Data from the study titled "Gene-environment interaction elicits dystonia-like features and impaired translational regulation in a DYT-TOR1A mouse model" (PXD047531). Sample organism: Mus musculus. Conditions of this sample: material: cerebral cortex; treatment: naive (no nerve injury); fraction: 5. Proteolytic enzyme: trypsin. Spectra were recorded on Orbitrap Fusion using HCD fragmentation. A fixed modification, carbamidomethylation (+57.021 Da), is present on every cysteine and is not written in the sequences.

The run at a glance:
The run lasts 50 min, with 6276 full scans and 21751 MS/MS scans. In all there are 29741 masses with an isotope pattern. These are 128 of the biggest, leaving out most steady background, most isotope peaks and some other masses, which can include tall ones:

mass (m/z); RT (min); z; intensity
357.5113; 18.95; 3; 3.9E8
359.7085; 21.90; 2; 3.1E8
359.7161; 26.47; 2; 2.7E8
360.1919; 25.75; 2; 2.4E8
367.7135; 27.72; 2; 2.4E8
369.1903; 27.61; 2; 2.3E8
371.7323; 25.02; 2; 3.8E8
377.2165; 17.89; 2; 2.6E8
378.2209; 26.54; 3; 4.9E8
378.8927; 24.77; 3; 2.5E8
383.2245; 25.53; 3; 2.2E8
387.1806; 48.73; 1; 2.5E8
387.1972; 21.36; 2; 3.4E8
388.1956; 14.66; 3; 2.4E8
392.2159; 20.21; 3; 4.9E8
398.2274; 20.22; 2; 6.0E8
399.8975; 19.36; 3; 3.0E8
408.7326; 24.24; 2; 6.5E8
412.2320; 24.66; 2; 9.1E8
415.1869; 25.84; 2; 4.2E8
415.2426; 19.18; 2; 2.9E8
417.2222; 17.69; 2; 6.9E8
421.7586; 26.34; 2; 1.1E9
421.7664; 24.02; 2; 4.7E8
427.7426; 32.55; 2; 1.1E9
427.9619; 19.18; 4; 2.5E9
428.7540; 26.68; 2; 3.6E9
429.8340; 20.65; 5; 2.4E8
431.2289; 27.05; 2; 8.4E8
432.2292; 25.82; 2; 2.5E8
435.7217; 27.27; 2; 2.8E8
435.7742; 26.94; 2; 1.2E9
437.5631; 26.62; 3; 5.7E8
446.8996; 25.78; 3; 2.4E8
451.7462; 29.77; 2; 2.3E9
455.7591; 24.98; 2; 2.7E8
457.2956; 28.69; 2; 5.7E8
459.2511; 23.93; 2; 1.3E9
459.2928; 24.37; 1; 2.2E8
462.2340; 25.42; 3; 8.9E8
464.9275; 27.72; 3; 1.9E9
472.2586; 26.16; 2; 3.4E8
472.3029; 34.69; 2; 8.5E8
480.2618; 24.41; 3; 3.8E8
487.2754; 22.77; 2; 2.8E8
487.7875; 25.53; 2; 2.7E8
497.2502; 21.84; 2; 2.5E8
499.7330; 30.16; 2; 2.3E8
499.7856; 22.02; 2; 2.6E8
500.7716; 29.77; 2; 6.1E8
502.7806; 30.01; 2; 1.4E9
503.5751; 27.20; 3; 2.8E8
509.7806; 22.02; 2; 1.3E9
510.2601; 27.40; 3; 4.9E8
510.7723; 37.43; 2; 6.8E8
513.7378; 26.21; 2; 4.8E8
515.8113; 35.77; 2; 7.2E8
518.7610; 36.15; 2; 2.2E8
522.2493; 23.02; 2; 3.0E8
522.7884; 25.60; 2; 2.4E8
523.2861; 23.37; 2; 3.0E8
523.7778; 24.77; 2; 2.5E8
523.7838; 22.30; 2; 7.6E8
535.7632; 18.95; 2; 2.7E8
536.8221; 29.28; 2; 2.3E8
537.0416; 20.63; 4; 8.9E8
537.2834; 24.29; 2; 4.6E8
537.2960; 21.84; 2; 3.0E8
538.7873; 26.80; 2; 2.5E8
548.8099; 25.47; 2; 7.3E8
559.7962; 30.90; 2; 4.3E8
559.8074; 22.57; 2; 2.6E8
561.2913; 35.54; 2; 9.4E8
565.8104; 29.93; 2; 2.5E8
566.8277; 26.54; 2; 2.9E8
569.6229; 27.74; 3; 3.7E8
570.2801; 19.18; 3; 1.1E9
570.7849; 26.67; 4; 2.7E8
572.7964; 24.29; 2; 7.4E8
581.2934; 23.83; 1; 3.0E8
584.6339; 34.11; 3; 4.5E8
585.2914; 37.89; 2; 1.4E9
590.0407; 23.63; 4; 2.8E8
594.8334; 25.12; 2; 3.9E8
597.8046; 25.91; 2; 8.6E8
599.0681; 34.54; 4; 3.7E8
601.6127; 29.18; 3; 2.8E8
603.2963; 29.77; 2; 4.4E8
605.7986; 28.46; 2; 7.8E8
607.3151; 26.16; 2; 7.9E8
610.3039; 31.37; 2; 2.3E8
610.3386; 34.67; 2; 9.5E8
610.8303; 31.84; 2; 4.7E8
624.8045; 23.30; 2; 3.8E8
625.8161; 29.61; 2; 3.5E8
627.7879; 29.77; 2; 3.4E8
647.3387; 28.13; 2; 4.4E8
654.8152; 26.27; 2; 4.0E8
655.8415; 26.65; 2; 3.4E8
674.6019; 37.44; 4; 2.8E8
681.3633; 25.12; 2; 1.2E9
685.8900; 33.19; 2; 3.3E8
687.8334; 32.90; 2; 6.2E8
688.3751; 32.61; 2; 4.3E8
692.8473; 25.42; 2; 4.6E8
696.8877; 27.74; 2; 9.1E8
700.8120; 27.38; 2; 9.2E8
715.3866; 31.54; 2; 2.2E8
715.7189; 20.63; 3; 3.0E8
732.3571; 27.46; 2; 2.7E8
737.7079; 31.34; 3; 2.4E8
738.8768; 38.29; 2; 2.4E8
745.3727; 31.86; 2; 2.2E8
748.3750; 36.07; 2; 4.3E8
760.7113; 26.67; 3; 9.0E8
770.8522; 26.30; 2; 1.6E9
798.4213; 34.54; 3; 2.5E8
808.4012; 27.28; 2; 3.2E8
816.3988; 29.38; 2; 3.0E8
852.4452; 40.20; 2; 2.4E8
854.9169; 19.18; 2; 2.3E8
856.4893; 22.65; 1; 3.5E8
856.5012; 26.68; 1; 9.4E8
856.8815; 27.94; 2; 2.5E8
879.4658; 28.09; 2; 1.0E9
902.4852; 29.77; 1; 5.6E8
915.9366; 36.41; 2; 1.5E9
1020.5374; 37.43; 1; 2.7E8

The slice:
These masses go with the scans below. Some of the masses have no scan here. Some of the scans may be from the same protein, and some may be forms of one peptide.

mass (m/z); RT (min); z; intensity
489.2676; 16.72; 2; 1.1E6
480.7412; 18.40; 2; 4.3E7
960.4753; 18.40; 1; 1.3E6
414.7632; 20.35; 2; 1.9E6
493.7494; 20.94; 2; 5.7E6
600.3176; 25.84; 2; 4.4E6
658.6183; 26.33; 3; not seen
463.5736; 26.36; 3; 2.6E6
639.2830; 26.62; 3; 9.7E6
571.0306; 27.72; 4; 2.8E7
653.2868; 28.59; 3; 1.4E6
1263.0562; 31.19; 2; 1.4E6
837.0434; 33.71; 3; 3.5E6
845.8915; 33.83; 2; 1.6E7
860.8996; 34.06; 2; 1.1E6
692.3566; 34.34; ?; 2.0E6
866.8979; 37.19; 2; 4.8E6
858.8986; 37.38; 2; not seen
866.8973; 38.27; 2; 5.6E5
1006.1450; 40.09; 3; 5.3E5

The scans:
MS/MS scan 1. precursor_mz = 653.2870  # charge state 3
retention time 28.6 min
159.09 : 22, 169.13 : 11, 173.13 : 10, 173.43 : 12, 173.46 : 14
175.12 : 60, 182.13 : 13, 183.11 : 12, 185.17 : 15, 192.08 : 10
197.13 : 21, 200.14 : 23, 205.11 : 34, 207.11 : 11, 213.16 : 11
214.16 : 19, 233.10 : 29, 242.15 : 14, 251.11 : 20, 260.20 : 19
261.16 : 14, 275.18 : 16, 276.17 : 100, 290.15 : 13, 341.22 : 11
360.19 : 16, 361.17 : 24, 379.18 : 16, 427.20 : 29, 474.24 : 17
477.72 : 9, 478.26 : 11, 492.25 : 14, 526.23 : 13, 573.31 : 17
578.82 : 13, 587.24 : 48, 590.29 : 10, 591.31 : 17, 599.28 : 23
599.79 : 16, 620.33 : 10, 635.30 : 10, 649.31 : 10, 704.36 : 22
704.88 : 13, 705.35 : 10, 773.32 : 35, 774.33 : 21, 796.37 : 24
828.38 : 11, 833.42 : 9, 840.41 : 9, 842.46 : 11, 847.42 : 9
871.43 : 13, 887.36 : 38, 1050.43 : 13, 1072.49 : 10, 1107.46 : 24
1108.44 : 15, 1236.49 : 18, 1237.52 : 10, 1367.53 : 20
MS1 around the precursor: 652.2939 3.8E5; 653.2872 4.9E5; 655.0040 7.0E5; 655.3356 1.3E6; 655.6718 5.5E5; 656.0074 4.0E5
Peptide: (+42.01)-AHQLVMEGYNWCHDR
Confidence: 0.90
Ion assignments:
immonium W 159.09
y1 175.12
LV-CO internal 185.17
LV internal 213.16
QL-CO internal 214.16
b2-H2O 233.10
QL internal 242.15
b2 251.11
y2 290.15
QLV internal 341.22
b3-H2O 361.17
y3 427.20
b4-H2O 474.24
b4 492.25
b5-H2O 573.31
y4 587.24
b5 591.31
b6-H2O 704.36
b6-NH3 705.35
y5 773.32
y6 887.36
y7 1050.43
y8 1107.46
y9 1236.49
y10 1367.53

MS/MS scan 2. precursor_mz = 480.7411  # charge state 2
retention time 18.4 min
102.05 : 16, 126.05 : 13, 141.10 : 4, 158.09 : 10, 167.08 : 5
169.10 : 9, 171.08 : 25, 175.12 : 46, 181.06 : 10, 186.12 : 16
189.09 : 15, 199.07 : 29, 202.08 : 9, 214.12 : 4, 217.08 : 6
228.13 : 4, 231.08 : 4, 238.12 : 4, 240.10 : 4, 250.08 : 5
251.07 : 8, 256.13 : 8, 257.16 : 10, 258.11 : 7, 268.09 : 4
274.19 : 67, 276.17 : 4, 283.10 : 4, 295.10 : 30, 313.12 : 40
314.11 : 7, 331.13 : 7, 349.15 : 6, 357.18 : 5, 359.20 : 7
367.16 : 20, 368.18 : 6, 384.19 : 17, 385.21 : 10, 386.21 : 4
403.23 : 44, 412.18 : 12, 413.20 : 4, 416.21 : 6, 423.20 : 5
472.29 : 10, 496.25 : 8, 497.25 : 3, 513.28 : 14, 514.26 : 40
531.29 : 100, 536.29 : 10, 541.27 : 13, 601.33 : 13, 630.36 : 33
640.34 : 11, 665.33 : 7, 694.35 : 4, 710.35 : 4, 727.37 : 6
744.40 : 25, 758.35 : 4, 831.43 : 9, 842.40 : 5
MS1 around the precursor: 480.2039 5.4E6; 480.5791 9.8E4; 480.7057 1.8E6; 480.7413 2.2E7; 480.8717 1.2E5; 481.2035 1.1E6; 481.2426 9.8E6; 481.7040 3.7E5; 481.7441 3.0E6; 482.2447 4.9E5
Peptide: ESNVQEVR
Confidence: 0.99
Ion assignments:
a1 102.05
y1-NH3 158.09
y1 175.12
NV-CO internal 186.12
a2 189.09
b2-H2O 199.07
SN internal 202.08
NV internal 214.12
b2 217.08
VQ internal 228.13
QE-H2O internal 240.10
y2-NH3 257.16
QE internal 258.11
y2 274.19
b3-H2O 313.12
b3 331.13
VQE internal 357.18
y3-NH3 386.21
y3 403.23
b4-H2O 412.18
y4-H2O 513.28
y4-NH3 514.26
y4 531.29
y5 630.36
y6-NH3 727.37
y6 744.40
y7 831.43

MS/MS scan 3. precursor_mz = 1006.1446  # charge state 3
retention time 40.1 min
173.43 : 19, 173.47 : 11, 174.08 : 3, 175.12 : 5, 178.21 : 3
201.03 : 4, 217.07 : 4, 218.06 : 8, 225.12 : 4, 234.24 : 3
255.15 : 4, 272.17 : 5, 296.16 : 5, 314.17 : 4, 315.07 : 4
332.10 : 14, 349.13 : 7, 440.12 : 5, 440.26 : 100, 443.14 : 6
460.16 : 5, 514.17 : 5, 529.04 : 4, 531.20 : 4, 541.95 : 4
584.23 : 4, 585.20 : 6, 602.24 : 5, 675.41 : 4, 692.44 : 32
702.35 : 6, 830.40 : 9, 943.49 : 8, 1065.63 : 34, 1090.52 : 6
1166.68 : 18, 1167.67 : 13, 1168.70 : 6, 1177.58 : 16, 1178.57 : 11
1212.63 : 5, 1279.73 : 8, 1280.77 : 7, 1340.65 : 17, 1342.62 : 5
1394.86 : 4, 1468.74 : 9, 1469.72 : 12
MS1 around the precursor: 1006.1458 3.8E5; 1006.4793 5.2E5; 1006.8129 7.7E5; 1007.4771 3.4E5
Peptide: CGNQAAIM(+15.99)ELDDTLKYSFLQFDPAPR
Confidence: 0.99
Ion assignments:
y1 175.12
b2 218.06
y2-NH3 255.15
y2 272.17
b3 332.10
y4 440.26
b4-NH3 443.14
b4 460.16
b5-NH3 514.17
b5 531.20
b6-H2O 584.23
b6-NH3 585.20
b6 602.24
y6 702.35
y7 830.40
y8 943.49
y10 1177.58
y11 1340.65
y12 1468.74

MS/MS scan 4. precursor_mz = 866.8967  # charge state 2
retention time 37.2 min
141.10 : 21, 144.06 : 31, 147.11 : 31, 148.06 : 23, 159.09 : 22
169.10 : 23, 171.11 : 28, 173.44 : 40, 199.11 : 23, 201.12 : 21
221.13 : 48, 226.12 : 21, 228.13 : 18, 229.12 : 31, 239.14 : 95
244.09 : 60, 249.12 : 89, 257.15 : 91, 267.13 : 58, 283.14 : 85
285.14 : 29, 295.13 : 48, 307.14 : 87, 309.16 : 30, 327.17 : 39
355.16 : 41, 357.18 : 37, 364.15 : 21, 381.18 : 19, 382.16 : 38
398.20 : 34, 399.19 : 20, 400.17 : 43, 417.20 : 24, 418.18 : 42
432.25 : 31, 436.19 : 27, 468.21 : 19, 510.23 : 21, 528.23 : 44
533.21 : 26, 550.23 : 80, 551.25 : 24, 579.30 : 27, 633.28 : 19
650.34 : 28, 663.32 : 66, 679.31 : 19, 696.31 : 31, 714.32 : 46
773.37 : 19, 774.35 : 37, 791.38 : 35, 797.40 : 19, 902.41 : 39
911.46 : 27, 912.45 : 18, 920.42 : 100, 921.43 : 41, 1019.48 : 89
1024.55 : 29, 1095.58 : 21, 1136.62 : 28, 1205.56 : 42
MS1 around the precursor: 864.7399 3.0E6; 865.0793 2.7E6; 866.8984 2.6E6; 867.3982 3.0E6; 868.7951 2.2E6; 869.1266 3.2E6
Peptide: (+42.01)-ELDQWVEQLNECK
Confidence: 0.85
Ion assignments:
a1 144.06
y1 147.11
immonium W 159.09
LN internal 228.13
LD internal 229.12
DQ internal 244.09
a2 257.15
b2-H2O 267.13
b2 285.14
y2 307.14
LDQ internal 357.18
b3-H2O 382.16
b3 400.17
y3-H2O 418.18
y3 436.19
b4-H2O 510.23
b4 528.23
y4-NH3 533.21
y4 550.23
y5 663.32
b5-H2O 696.31
b5 714.32
y6-H2O 773.37
y6-NH3 774.35
y6 791.38
y7-H2O 902.41
y7 920.42
y8 1019.48
y9 1205.56

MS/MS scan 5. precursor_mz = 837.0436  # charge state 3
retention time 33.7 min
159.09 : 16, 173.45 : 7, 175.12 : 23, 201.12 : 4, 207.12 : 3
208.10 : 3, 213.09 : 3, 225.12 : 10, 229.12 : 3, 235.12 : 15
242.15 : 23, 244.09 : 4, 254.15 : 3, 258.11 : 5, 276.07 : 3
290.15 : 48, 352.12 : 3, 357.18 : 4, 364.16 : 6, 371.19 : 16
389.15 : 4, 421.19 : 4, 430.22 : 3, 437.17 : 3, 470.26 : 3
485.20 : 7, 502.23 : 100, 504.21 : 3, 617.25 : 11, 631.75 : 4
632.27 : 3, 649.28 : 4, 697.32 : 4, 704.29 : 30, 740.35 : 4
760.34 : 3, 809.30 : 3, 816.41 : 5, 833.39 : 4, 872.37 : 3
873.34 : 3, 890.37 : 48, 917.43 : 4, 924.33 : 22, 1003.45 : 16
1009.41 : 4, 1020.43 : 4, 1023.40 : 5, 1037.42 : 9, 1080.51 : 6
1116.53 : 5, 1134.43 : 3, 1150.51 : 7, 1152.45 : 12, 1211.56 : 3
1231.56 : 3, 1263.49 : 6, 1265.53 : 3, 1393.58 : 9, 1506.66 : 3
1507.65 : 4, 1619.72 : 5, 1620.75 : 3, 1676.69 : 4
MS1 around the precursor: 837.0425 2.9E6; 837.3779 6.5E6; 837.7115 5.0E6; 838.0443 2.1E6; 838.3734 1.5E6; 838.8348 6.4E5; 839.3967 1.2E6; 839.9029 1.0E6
Peptide: LQEVPHEGPMCDLLWSDPDDR
Confidence: 0.99
Ion assignments:
immonium W 159.09
y1 175.12
EV-CO internal 201.12
PH-CO internal 207.12
b2-NH3 225.12
EV internal 229.12
PH internal 235.12
b2 242.15
QE internal 258.11
CD internal 276.07
y2 290.15
QEV internal 357.18
PHE internal 364.16
b3 371.19
CDL internal 389.15
PHEG internal 421.19
y7-NH3++ 437.17
b4 470.26
y4-NH3 485.20
y4 502.23
y5 617.25
y6 704.29
y7-NH3 873.34
y7 890.37
y8 1003.45
y17++ 1020.43
y9 1116.53
y10 1231.56
b12 1393.58
b13 1506.66
b13 isotope 1507.65
y14 1676.69

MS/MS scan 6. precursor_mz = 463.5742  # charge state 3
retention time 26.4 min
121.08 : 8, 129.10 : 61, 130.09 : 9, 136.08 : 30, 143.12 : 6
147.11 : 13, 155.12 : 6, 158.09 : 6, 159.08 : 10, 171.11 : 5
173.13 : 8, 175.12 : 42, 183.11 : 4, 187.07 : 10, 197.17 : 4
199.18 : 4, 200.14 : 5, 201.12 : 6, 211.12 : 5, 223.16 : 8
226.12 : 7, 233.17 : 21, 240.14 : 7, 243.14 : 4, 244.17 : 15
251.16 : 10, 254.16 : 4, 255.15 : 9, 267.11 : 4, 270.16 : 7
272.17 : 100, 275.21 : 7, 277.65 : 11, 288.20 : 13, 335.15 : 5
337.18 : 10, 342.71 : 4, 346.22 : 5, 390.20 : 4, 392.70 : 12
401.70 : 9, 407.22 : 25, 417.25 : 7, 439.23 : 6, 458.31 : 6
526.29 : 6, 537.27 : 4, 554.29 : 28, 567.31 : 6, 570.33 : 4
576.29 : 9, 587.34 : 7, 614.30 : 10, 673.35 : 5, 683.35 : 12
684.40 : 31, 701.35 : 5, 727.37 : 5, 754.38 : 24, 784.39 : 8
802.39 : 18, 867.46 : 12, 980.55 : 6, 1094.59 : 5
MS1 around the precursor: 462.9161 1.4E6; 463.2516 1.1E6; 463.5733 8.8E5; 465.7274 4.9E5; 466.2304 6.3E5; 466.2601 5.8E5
Peptide: (+42.01)-ARHFFTVTDPR
Confidence: 0.85
Ion assignments:
y1-NH3 158.09
y1 175.12
y2-H2O 254.16
y2-NH3 255.15
b2 270.16
y2 272.17
b6-H2O++ 392.70
b6++ 401.70
b3 407.22
a4 526.29
b4 554.29
b5-H2O 683.35
b5 701.35
b6-H2O 784.39
b6 802.39

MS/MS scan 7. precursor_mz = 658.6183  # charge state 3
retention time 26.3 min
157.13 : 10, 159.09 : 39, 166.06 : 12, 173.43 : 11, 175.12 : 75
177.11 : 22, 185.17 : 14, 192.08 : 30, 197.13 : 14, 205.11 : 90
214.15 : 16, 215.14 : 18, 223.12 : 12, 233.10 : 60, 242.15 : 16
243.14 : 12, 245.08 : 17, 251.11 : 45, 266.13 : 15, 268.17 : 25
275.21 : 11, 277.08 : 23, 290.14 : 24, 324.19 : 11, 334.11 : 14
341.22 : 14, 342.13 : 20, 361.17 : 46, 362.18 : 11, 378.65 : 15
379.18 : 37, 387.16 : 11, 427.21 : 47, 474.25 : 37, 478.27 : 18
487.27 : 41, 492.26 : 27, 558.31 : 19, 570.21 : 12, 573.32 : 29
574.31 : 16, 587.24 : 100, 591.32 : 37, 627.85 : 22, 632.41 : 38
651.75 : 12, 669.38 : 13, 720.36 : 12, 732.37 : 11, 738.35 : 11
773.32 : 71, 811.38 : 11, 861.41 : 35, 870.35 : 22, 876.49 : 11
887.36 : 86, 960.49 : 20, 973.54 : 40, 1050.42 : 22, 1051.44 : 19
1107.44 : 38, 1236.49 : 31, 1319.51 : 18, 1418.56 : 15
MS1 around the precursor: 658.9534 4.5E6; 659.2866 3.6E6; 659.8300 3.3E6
Compared with scan 1, the neutral mass is about 15.99 Da heavier. Recurring here: that scan's y2, y3, y4, y5, y6, y7, y8 and y9.
Peptide: (+42.01)-AHQLVM(+15.99)EGYNWCHDR
Confidence: 0.90
Ion assignments:
immonium W 159.09
y1 175.12
QL-CO internal 214.15
a2 223.12
b2-H2O 233.10
QL internal 242.15
b2 251.11
HQ internal 266.13
M(+15.99)E internal 277.08
y2 290.14
M(+15.99)EG internal 334.11
QLV internal 341.22
b3-H2O 361.17
y5-NH3++ 378.65
y5++ 387.16
y3 427.21
b4-H2O 474.25
HQLV internal 478.27
b4 492.26
y4-NH3 570.21
b5-H2O 573.32
b5-NH3 574.31
y4 587.24
b5 591.32
b6-H2O 720.36
b6 738.35
y5 773.32
y6-NH3 870.35
y6 887.36
y7 1050.42
y8 1107.44
y9 1236.49

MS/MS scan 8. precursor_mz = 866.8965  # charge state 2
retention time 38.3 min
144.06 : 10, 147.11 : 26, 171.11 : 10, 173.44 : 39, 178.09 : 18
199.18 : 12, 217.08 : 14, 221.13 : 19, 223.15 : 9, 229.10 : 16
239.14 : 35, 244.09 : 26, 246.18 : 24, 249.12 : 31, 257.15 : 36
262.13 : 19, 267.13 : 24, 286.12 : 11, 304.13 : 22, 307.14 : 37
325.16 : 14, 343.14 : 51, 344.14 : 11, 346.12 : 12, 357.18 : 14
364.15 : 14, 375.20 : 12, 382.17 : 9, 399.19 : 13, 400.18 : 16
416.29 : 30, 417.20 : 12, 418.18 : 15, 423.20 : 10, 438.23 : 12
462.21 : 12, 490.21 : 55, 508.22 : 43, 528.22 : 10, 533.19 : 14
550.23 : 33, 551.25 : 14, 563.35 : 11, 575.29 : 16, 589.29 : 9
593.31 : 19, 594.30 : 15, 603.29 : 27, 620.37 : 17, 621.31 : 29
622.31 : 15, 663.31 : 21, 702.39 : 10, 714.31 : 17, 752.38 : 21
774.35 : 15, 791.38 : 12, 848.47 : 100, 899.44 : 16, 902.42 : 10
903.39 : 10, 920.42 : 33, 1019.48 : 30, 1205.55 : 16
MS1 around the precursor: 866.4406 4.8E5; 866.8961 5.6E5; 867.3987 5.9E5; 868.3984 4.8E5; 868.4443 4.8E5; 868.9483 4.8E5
The same precursor as scan 4. Recurring here: that scan's y1, y2, y4, y5, y6, y7, y8 and y9.
Peptide: (+42.01)-ELDQWVEQLNECK
Confidence: 0.85
Ion assignments:
a1 144.06
y1 147.11
a2 257.15
b2-H2O 267.13
y2 307.14
LDQ internal 357.18
b3-H2O 382.17
b3 400.18
y3-H2O 418.18
y4-NH3 533.19
y4 550.23
y9++ 603.29
y5 663.31
b5 714.31
y6-NH3 774.35
y6 791.38
y7-H2O 902.42
y7-NH3 903.39
y7 920.42
y8 1019.48
y9 1205.55

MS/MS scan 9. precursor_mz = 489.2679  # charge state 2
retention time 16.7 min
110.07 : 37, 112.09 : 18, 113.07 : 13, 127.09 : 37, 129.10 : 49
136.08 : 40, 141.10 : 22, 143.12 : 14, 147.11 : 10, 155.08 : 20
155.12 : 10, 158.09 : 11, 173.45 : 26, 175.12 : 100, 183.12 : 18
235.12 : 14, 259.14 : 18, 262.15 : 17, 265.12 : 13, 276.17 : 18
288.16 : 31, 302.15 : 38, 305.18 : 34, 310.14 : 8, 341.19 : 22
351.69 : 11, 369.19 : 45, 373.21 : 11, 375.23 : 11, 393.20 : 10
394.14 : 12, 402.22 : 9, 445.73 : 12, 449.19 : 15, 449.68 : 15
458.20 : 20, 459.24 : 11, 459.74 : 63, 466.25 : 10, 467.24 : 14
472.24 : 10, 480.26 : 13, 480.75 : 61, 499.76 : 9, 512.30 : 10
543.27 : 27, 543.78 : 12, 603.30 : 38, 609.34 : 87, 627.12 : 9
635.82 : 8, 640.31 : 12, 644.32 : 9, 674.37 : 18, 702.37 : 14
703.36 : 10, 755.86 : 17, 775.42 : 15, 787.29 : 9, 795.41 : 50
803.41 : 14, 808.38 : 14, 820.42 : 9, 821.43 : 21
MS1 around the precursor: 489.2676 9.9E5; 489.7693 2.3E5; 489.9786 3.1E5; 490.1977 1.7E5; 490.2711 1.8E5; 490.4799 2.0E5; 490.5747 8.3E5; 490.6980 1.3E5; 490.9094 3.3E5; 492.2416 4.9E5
Peptide: (+26.02)-RGEPHVTR
Confidence: 0.85
Ion assignments:
immonium H 110.07
immonium R-NH3 112.09
y1-NH3 158.09
y1 175.12
b1 183.12
PH internal 235.12
y2-NH3 259.14
y2 276.17
b5++ 302.15
y5++ 305.18
a3 341.19
b6++ 351.69
b3 369.19
y3 375.23
b7-H2O++ 393.20
b7++ 402.22
b4 466.25
precursor-H2O++ 480.26
precursor-NH3++ 480.75
y4 512.30
b5 603.30
y5 609.34
a6 674.37
b6 702.37
a7 775.42
y7 795.41
b7 803.41

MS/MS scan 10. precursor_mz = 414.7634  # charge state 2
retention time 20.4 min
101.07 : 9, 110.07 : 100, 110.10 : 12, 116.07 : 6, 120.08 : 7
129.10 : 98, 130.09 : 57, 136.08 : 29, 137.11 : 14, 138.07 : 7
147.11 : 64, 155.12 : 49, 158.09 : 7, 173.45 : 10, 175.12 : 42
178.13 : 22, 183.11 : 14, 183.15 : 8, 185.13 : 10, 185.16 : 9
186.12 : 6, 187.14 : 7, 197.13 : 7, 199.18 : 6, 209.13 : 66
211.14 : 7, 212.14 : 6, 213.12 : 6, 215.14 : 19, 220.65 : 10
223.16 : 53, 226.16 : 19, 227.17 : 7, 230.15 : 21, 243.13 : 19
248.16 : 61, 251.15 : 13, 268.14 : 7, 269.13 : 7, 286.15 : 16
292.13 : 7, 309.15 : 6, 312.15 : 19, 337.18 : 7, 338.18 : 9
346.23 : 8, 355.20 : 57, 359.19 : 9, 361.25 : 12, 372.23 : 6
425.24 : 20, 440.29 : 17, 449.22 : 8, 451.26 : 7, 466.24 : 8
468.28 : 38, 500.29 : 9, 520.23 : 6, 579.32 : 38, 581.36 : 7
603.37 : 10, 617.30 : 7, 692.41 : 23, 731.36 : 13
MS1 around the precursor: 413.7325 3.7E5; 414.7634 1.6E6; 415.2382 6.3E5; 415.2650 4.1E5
Peptide: (+26.02)-AKEILTK
Confidence: 0.90
Ion assignments:
y1-H2O 129.10
y1-NH3 130.09
y1 147.11
b2-NH3 209.13
b2 226.16
y2-H2O 230.15
y2 248.16
b3 355.20
y3 361.25
a4 440.29
b4-NH3 451.26
b4 468.28
b5 581.36
y5 603.37

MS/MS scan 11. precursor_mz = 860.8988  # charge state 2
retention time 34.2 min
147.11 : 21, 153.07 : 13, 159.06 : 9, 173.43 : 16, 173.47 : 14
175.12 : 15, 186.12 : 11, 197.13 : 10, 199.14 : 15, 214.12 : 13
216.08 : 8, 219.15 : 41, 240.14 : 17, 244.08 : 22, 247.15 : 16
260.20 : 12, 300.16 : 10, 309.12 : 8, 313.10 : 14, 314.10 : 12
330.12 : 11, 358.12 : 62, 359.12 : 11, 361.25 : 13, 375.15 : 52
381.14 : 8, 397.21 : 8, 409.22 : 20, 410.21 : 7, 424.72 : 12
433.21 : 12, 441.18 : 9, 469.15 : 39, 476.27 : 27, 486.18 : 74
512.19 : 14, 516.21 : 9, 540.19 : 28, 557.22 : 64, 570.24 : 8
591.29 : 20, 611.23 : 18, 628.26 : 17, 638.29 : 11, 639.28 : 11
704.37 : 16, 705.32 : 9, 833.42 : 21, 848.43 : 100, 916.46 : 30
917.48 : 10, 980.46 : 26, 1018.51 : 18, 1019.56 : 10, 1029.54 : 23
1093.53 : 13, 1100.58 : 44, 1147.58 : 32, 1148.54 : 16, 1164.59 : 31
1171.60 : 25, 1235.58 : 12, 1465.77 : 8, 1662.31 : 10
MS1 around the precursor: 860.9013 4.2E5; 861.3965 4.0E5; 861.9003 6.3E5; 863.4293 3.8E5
Peptide: (+26.02)-CGNQAAIM(+15.99)ELDDTLK
Confidence: 0.90
Ion assignments:
y1 147.11
a1 159.06
a2 216.08
b2 244.08
y2 260.20
a3 330.12
b3 358.12
y3 361.25
b4-NH3 469.15
y4 476.27
b4 486.18
b5-NH3 540.19
b5 557.22
y5 591.29
b6-NH3 611.23
b6 628.26
y6 704.37
y7 833.42
y8-CH4SO 916.46
y8 980.46
y9-CH4SO 1029.54
y9 1093.53
y10-CH4SO 1100.58
y10-NH3 1147.58
y10 1164.59

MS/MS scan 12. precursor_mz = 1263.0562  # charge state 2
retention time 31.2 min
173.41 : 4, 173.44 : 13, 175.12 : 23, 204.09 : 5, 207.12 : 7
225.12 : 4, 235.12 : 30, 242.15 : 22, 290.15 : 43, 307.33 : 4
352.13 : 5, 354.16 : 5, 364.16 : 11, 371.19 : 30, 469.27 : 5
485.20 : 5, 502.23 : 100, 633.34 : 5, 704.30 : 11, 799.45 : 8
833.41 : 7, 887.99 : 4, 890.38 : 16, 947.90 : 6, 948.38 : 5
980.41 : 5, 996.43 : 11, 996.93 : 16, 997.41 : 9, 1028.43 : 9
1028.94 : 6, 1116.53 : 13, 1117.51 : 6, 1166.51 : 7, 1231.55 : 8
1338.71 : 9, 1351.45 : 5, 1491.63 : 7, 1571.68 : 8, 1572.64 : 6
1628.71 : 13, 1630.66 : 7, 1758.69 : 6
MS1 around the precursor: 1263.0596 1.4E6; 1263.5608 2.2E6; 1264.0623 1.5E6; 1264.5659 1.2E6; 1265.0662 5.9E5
Relative to scan 5, the neutral mass is about 15.99 Da heavier. Recurring here: that scan's b2, b3, y1, y2, y4, y7, y9 and y10. Moved by the same mass, divided by the ion's charge: that scan's y17++ to 1028.43.
Peptide: LQEVPHEGPM(+15.99)CDLLWSDPDDR
Confidence: 0.99
Ion assignments:
y1 175.12
PH-CO internal 207.12
b2-NH3 225.12
PH internal 235.12
b2 242.15
y2 290.15
b3-NH3 354.16
PHE internal 364.16
b3 371.19
y4-NH3 485.20
y4 502.23
b7 833.41
y7 890.38
y17-CH4SO++ 996.43
y17-CH4SO++ isotope 996.93
y17++ 1028.43
y9 1116.53
b10-NH3 1117.51
y10 1231.55
y13-CH4SO 1571.68

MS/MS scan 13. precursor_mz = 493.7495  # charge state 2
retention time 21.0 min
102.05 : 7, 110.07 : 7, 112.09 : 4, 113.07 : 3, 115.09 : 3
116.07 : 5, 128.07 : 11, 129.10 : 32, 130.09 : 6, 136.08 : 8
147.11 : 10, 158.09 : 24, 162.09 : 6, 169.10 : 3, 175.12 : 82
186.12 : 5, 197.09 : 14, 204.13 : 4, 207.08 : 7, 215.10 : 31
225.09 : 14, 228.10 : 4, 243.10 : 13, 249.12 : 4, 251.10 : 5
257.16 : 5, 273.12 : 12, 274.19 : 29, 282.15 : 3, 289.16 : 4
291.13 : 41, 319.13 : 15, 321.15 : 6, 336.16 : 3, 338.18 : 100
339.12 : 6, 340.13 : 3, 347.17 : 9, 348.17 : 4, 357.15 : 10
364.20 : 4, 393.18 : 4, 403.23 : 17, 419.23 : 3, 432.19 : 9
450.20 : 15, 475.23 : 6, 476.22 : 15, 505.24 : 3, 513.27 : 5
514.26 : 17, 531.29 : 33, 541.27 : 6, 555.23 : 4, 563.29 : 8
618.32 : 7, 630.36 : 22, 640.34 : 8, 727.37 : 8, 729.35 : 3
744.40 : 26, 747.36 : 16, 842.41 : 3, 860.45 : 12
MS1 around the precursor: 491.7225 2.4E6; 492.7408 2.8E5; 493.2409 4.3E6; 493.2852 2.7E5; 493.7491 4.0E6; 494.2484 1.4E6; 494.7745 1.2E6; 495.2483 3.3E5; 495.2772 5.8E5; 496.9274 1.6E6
Against scan 2, the neutral mass is about 26.02 Da heavier. The peaks in common include that scan's y1, y2, y3, y4, y5 and y6. Moved by the same mass: scan 2's b2 to 243.10, b3 to 357.15.
Peptide: (+26.02)-ESNVQEVR
Confidence: 0.85
Ion assignments:
immonium E 102.05
immonium R-NH3 112.09
a1 128.07
y1-NH3 158.09
y1 175.12
a2 215.10
b2-H2O 225.09
b2 243.10
y2-NH3 257.16
y2 274.19
b3 357.15
y3 403.23
y4-NH3 514.26
y4 531.29
y5 630.36
y6-NH3 727.37
y6 744.40

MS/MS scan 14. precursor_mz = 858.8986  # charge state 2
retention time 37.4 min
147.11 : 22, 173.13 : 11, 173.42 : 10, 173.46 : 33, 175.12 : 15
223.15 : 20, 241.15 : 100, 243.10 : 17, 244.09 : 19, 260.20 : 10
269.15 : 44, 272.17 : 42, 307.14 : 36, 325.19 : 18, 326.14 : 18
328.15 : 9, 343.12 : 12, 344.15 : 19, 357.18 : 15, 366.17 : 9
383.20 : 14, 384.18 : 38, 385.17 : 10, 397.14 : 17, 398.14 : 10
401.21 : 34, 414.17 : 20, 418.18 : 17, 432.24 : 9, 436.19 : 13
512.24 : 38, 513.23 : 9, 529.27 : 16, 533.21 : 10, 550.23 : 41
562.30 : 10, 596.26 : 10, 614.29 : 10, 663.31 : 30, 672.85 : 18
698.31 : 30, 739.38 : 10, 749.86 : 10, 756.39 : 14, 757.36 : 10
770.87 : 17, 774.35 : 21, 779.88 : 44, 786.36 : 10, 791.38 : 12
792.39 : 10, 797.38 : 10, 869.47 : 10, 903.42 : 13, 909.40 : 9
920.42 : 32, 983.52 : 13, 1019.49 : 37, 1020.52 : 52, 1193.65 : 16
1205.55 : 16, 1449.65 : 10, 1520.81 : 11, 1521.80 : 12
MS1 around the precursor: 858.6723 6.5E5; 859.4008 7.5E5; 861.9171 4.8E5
Relative to scan 8, this peptide measures about 16.00 Da lighter. Shared peaks include that scan's y1, y2, y4, y5, y6, y7, y8 and y9. Shifted by that mass: scan 8's b3 to 384.18, b5 to 698.31.
Peptide: (+26.02)-ELDQWVEQLNECK
Confidence: 0.90
Ion assignments:
y1 147.11
a2 241.15
DQ internal 244.09
b2 269.15
y2 307.14
LDQ internal 357.18
b3-H2O 366.17
b3 384.18
y3-H2O 418.18
y3 436.19
b4 512.24
y4-NH3 533.21
y4 550.23
y5 663.31
b5 698.31
y6-NH3 774.35
y6 791.38
b6 797.38
b7-NH3 909.40
y7 920.42
y8 1019.49
y9 1205.55

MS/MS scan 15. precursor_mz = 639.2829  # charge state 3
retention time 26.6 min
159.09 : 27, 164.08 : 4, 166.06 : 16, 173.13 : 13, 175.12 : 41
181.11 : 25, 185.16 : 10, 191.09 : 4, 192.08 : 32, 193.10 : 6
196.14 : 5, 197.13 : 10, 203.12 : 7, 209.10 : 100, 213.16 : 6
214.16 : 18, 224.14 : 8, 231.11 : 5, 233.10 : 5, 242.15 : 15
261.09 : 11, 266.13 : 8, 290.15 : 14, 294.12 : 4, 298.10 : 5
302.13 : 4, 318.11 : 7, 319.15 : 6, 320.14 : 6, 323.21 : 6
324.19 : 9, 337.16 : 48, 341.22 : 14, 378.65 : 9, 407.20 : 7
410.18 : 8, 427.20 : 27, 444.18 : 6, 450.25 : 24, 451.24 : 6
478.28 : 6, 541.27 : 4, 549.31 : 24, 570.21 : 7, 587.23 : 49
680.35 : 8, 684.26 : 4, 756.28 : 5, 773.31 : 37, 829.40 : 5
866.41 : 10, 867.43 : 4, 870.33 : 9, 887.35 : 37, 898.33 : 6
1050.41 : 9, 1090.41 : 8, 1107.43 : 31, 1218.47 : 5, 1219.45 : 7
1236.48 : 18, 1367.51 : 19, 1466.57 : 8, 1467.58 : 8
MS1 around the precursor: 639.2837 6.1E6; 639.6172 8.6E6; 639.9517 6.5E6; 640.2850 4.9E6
Compared with scan 1, the neutral mass is about 42.01 Da lighter. The peaks in common include that scan's y2, y3, y4, y5, y6, y7, y9 and y10. Moved by the same mass: scan 1's b2 to 209.10, b4 to 450.25, b5 to 549.31.
Peptide: AHQLVMEGYNWCHDR
Confidence: 0.99
Ion assignments:
immonium W 159.09
y1 175.12
a2 181.11
LV-CO internal 185.16
b2-H2O 191.09
VM-CO internal 203.12
b2 209.10
LV internal 213.16
QL-CO internal 214.16
VM internal 231.11
ME-CO internal 233.10
QL internal 242.15
ME internal 261.09
HQ internal 266.13
y2 290.15
y4++ 294.12
CH internal 298.10
MEG internal 318.11
b3-H2O 319.15
b3-NH3 320.14
b3 337.16
QLV internal 341.22
y5-NH3++ 378.65
y3-NH3 410.18
y3 427.20
y6++ 444.18
b4 450.25
HQLV internal 478.28
b5 549.31
y4-NH3 570.21
y4 587.23
b6 680.35
y10++ 684.26
y5-NH3 756.28
y5 773.31
b8 866.41
y6-NH3 870.33
y6 887.35
y7 1050.41
y8-NH3 1090.41
y8 1107.43
y9-H2O 1218.47
y9-NH3 1219.45
y9 1236.48
y10 1367.51
y11 1466.57
y11 isotope 1467.58

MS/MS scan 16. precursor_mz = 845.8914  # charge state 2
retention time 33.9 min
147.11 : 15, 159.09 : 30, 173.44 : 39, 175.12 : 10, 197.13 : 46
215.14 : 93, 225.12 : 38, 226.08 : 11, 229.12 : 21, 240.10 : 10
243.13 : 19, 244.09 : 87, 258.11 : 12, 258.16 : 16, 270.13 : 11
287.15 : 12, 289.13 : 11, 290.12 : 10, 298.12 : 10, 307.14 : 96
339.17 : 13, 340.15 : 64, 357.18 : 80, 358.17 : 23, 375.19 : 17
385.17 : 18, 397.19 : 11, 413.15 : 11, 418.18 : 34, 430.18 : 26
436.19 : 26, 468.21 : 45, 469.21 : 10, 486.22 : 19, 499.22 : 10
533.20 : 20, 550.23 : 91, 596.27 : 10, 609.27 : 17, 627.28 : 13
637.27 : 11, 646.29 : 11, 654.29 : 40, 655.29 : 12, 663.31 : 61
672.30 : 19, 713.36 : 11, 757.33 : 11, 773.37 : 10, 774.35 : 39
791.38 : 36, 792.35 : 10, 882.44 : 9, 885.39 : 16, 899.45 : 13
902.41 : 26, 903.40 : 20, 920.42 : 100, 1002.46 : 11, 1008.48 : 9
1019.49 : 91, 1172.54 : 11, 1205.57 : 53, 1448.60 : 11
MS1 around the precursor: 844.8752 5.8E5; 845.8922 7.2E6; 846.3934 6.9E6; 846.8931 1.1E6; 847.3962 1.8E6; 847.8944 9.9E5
Compared with scan 14, the neutral mass is about 26.01 Da lighter. Shared peaks include scan 14's y2, y3, y4, y5, y6, y7, y8 and y9. Shifted by that mass: that scan's b2 to 243.13, b4 to 486.22, b5 to 672.30.
Peptide: ELDQWVEQLNECK
Confidence: 0.99
Ion assignments:
y1 147.11
immonium W 159.09
a2 215.14
b2-H2O 225.12
LD internal 229.12
EQ-H2O internal 240.10
b2 243.13
DQ internal 244.09
EQ internal 258.11
y2-H2O 289.13
y2 307.14
b3-H2O 340.15
LDQ internal 357.18
y3-H2O 418.18
DQW internal 430.18
y3 436.19
b4-H2O 468.21
b4 486.22
y4-NH3 533.20
y4 550.23
y5-NH3 646.29
b5-H2O 654.29
y5 663.31
b5 672.30
y6-H2O 773.37
y6-NH3 774.35
y6 791.38
y7-H2O 902.41
y7-NH3 903.40
y7 920.42
y8-NH3 1002.46
y8 1019.49
y9 1205.57

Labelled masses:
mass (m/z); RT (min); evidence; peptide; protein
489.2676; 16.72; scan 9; (+26.02)-RGEPHVTR; Ppp2cb (or a close relative)
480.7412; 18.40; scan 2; ESNVQEVR; Ppp2cb (or a close relative)
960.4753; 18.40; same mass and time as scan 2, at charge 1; ESNVQEVR; Ppp2cb (or a close relative)
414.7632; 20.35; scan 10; (+26.02)-AKEILTK; Ppp2cb (or a close relative)
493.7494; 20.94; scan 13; (+26.02)-ESNVQEVR; Ppp2cb (or a close relative)
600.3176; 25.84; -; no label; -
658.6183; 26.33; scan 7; (+42.01)-AHQLVM(+15.99)EGYNWCHDR; Ppp2cb (or a close relative)
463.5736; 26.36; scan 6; (+42.01)-ARHFFTVTDPR; Sfxn3
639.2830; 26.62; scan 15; AHQLVMEGYNWCHDR; Ppp2cb (or a close relative)
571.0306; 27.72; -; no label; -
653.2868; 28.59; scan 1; (+42.01)-AHQLVMEGYNWCHDR; Ppp2cb (or a close relative)
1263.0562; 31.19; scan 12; LQEVPHEGPM(+15.99)CDLLWSDPDDR; Ppp2cb (or a close relative)
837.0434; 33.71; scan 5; LQEVPHEGPMCDLLWSDPDDR; Ppp2cb (or a close relative)
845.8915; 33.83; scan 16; ELDQWVEQLNECK; Ppp2cb
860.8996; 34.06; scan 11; (+26.02)-CGNQAAIM(+15.99)ELDDTLK; Ppp2cb (or a close relative)
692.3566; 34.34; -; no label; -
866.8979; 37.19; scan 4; (+42.01)-ELDQWVEQLNECK; Ppp2cb
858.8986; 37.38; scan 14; (+26.02)-ELDQWVEQLNECK; Ppp2cb
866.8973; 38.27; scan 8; (+42.01)-ELDQWVEQLNECK; Ppp2cb
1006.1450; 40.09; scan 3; CGNQAAIM(+15.99)ELDDTLKYSFLQFDPAPR; Ppp2cb (or a close relative)

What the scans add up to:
- Scans 1, 2, 3, 4, 5, 7, 8, 9, 10, 11, 12, 13, 14, 15 and 16: 8 peptides of Serine/threonine-protein phosphatase 2A catalytic subunit beta isoform (Ppp2cb, P62715). These scans cover residues 9-21, 35-49, 186-206, 240-254 and 269-302 of its 309 residues. 7 of the peptides could also come from a close relative.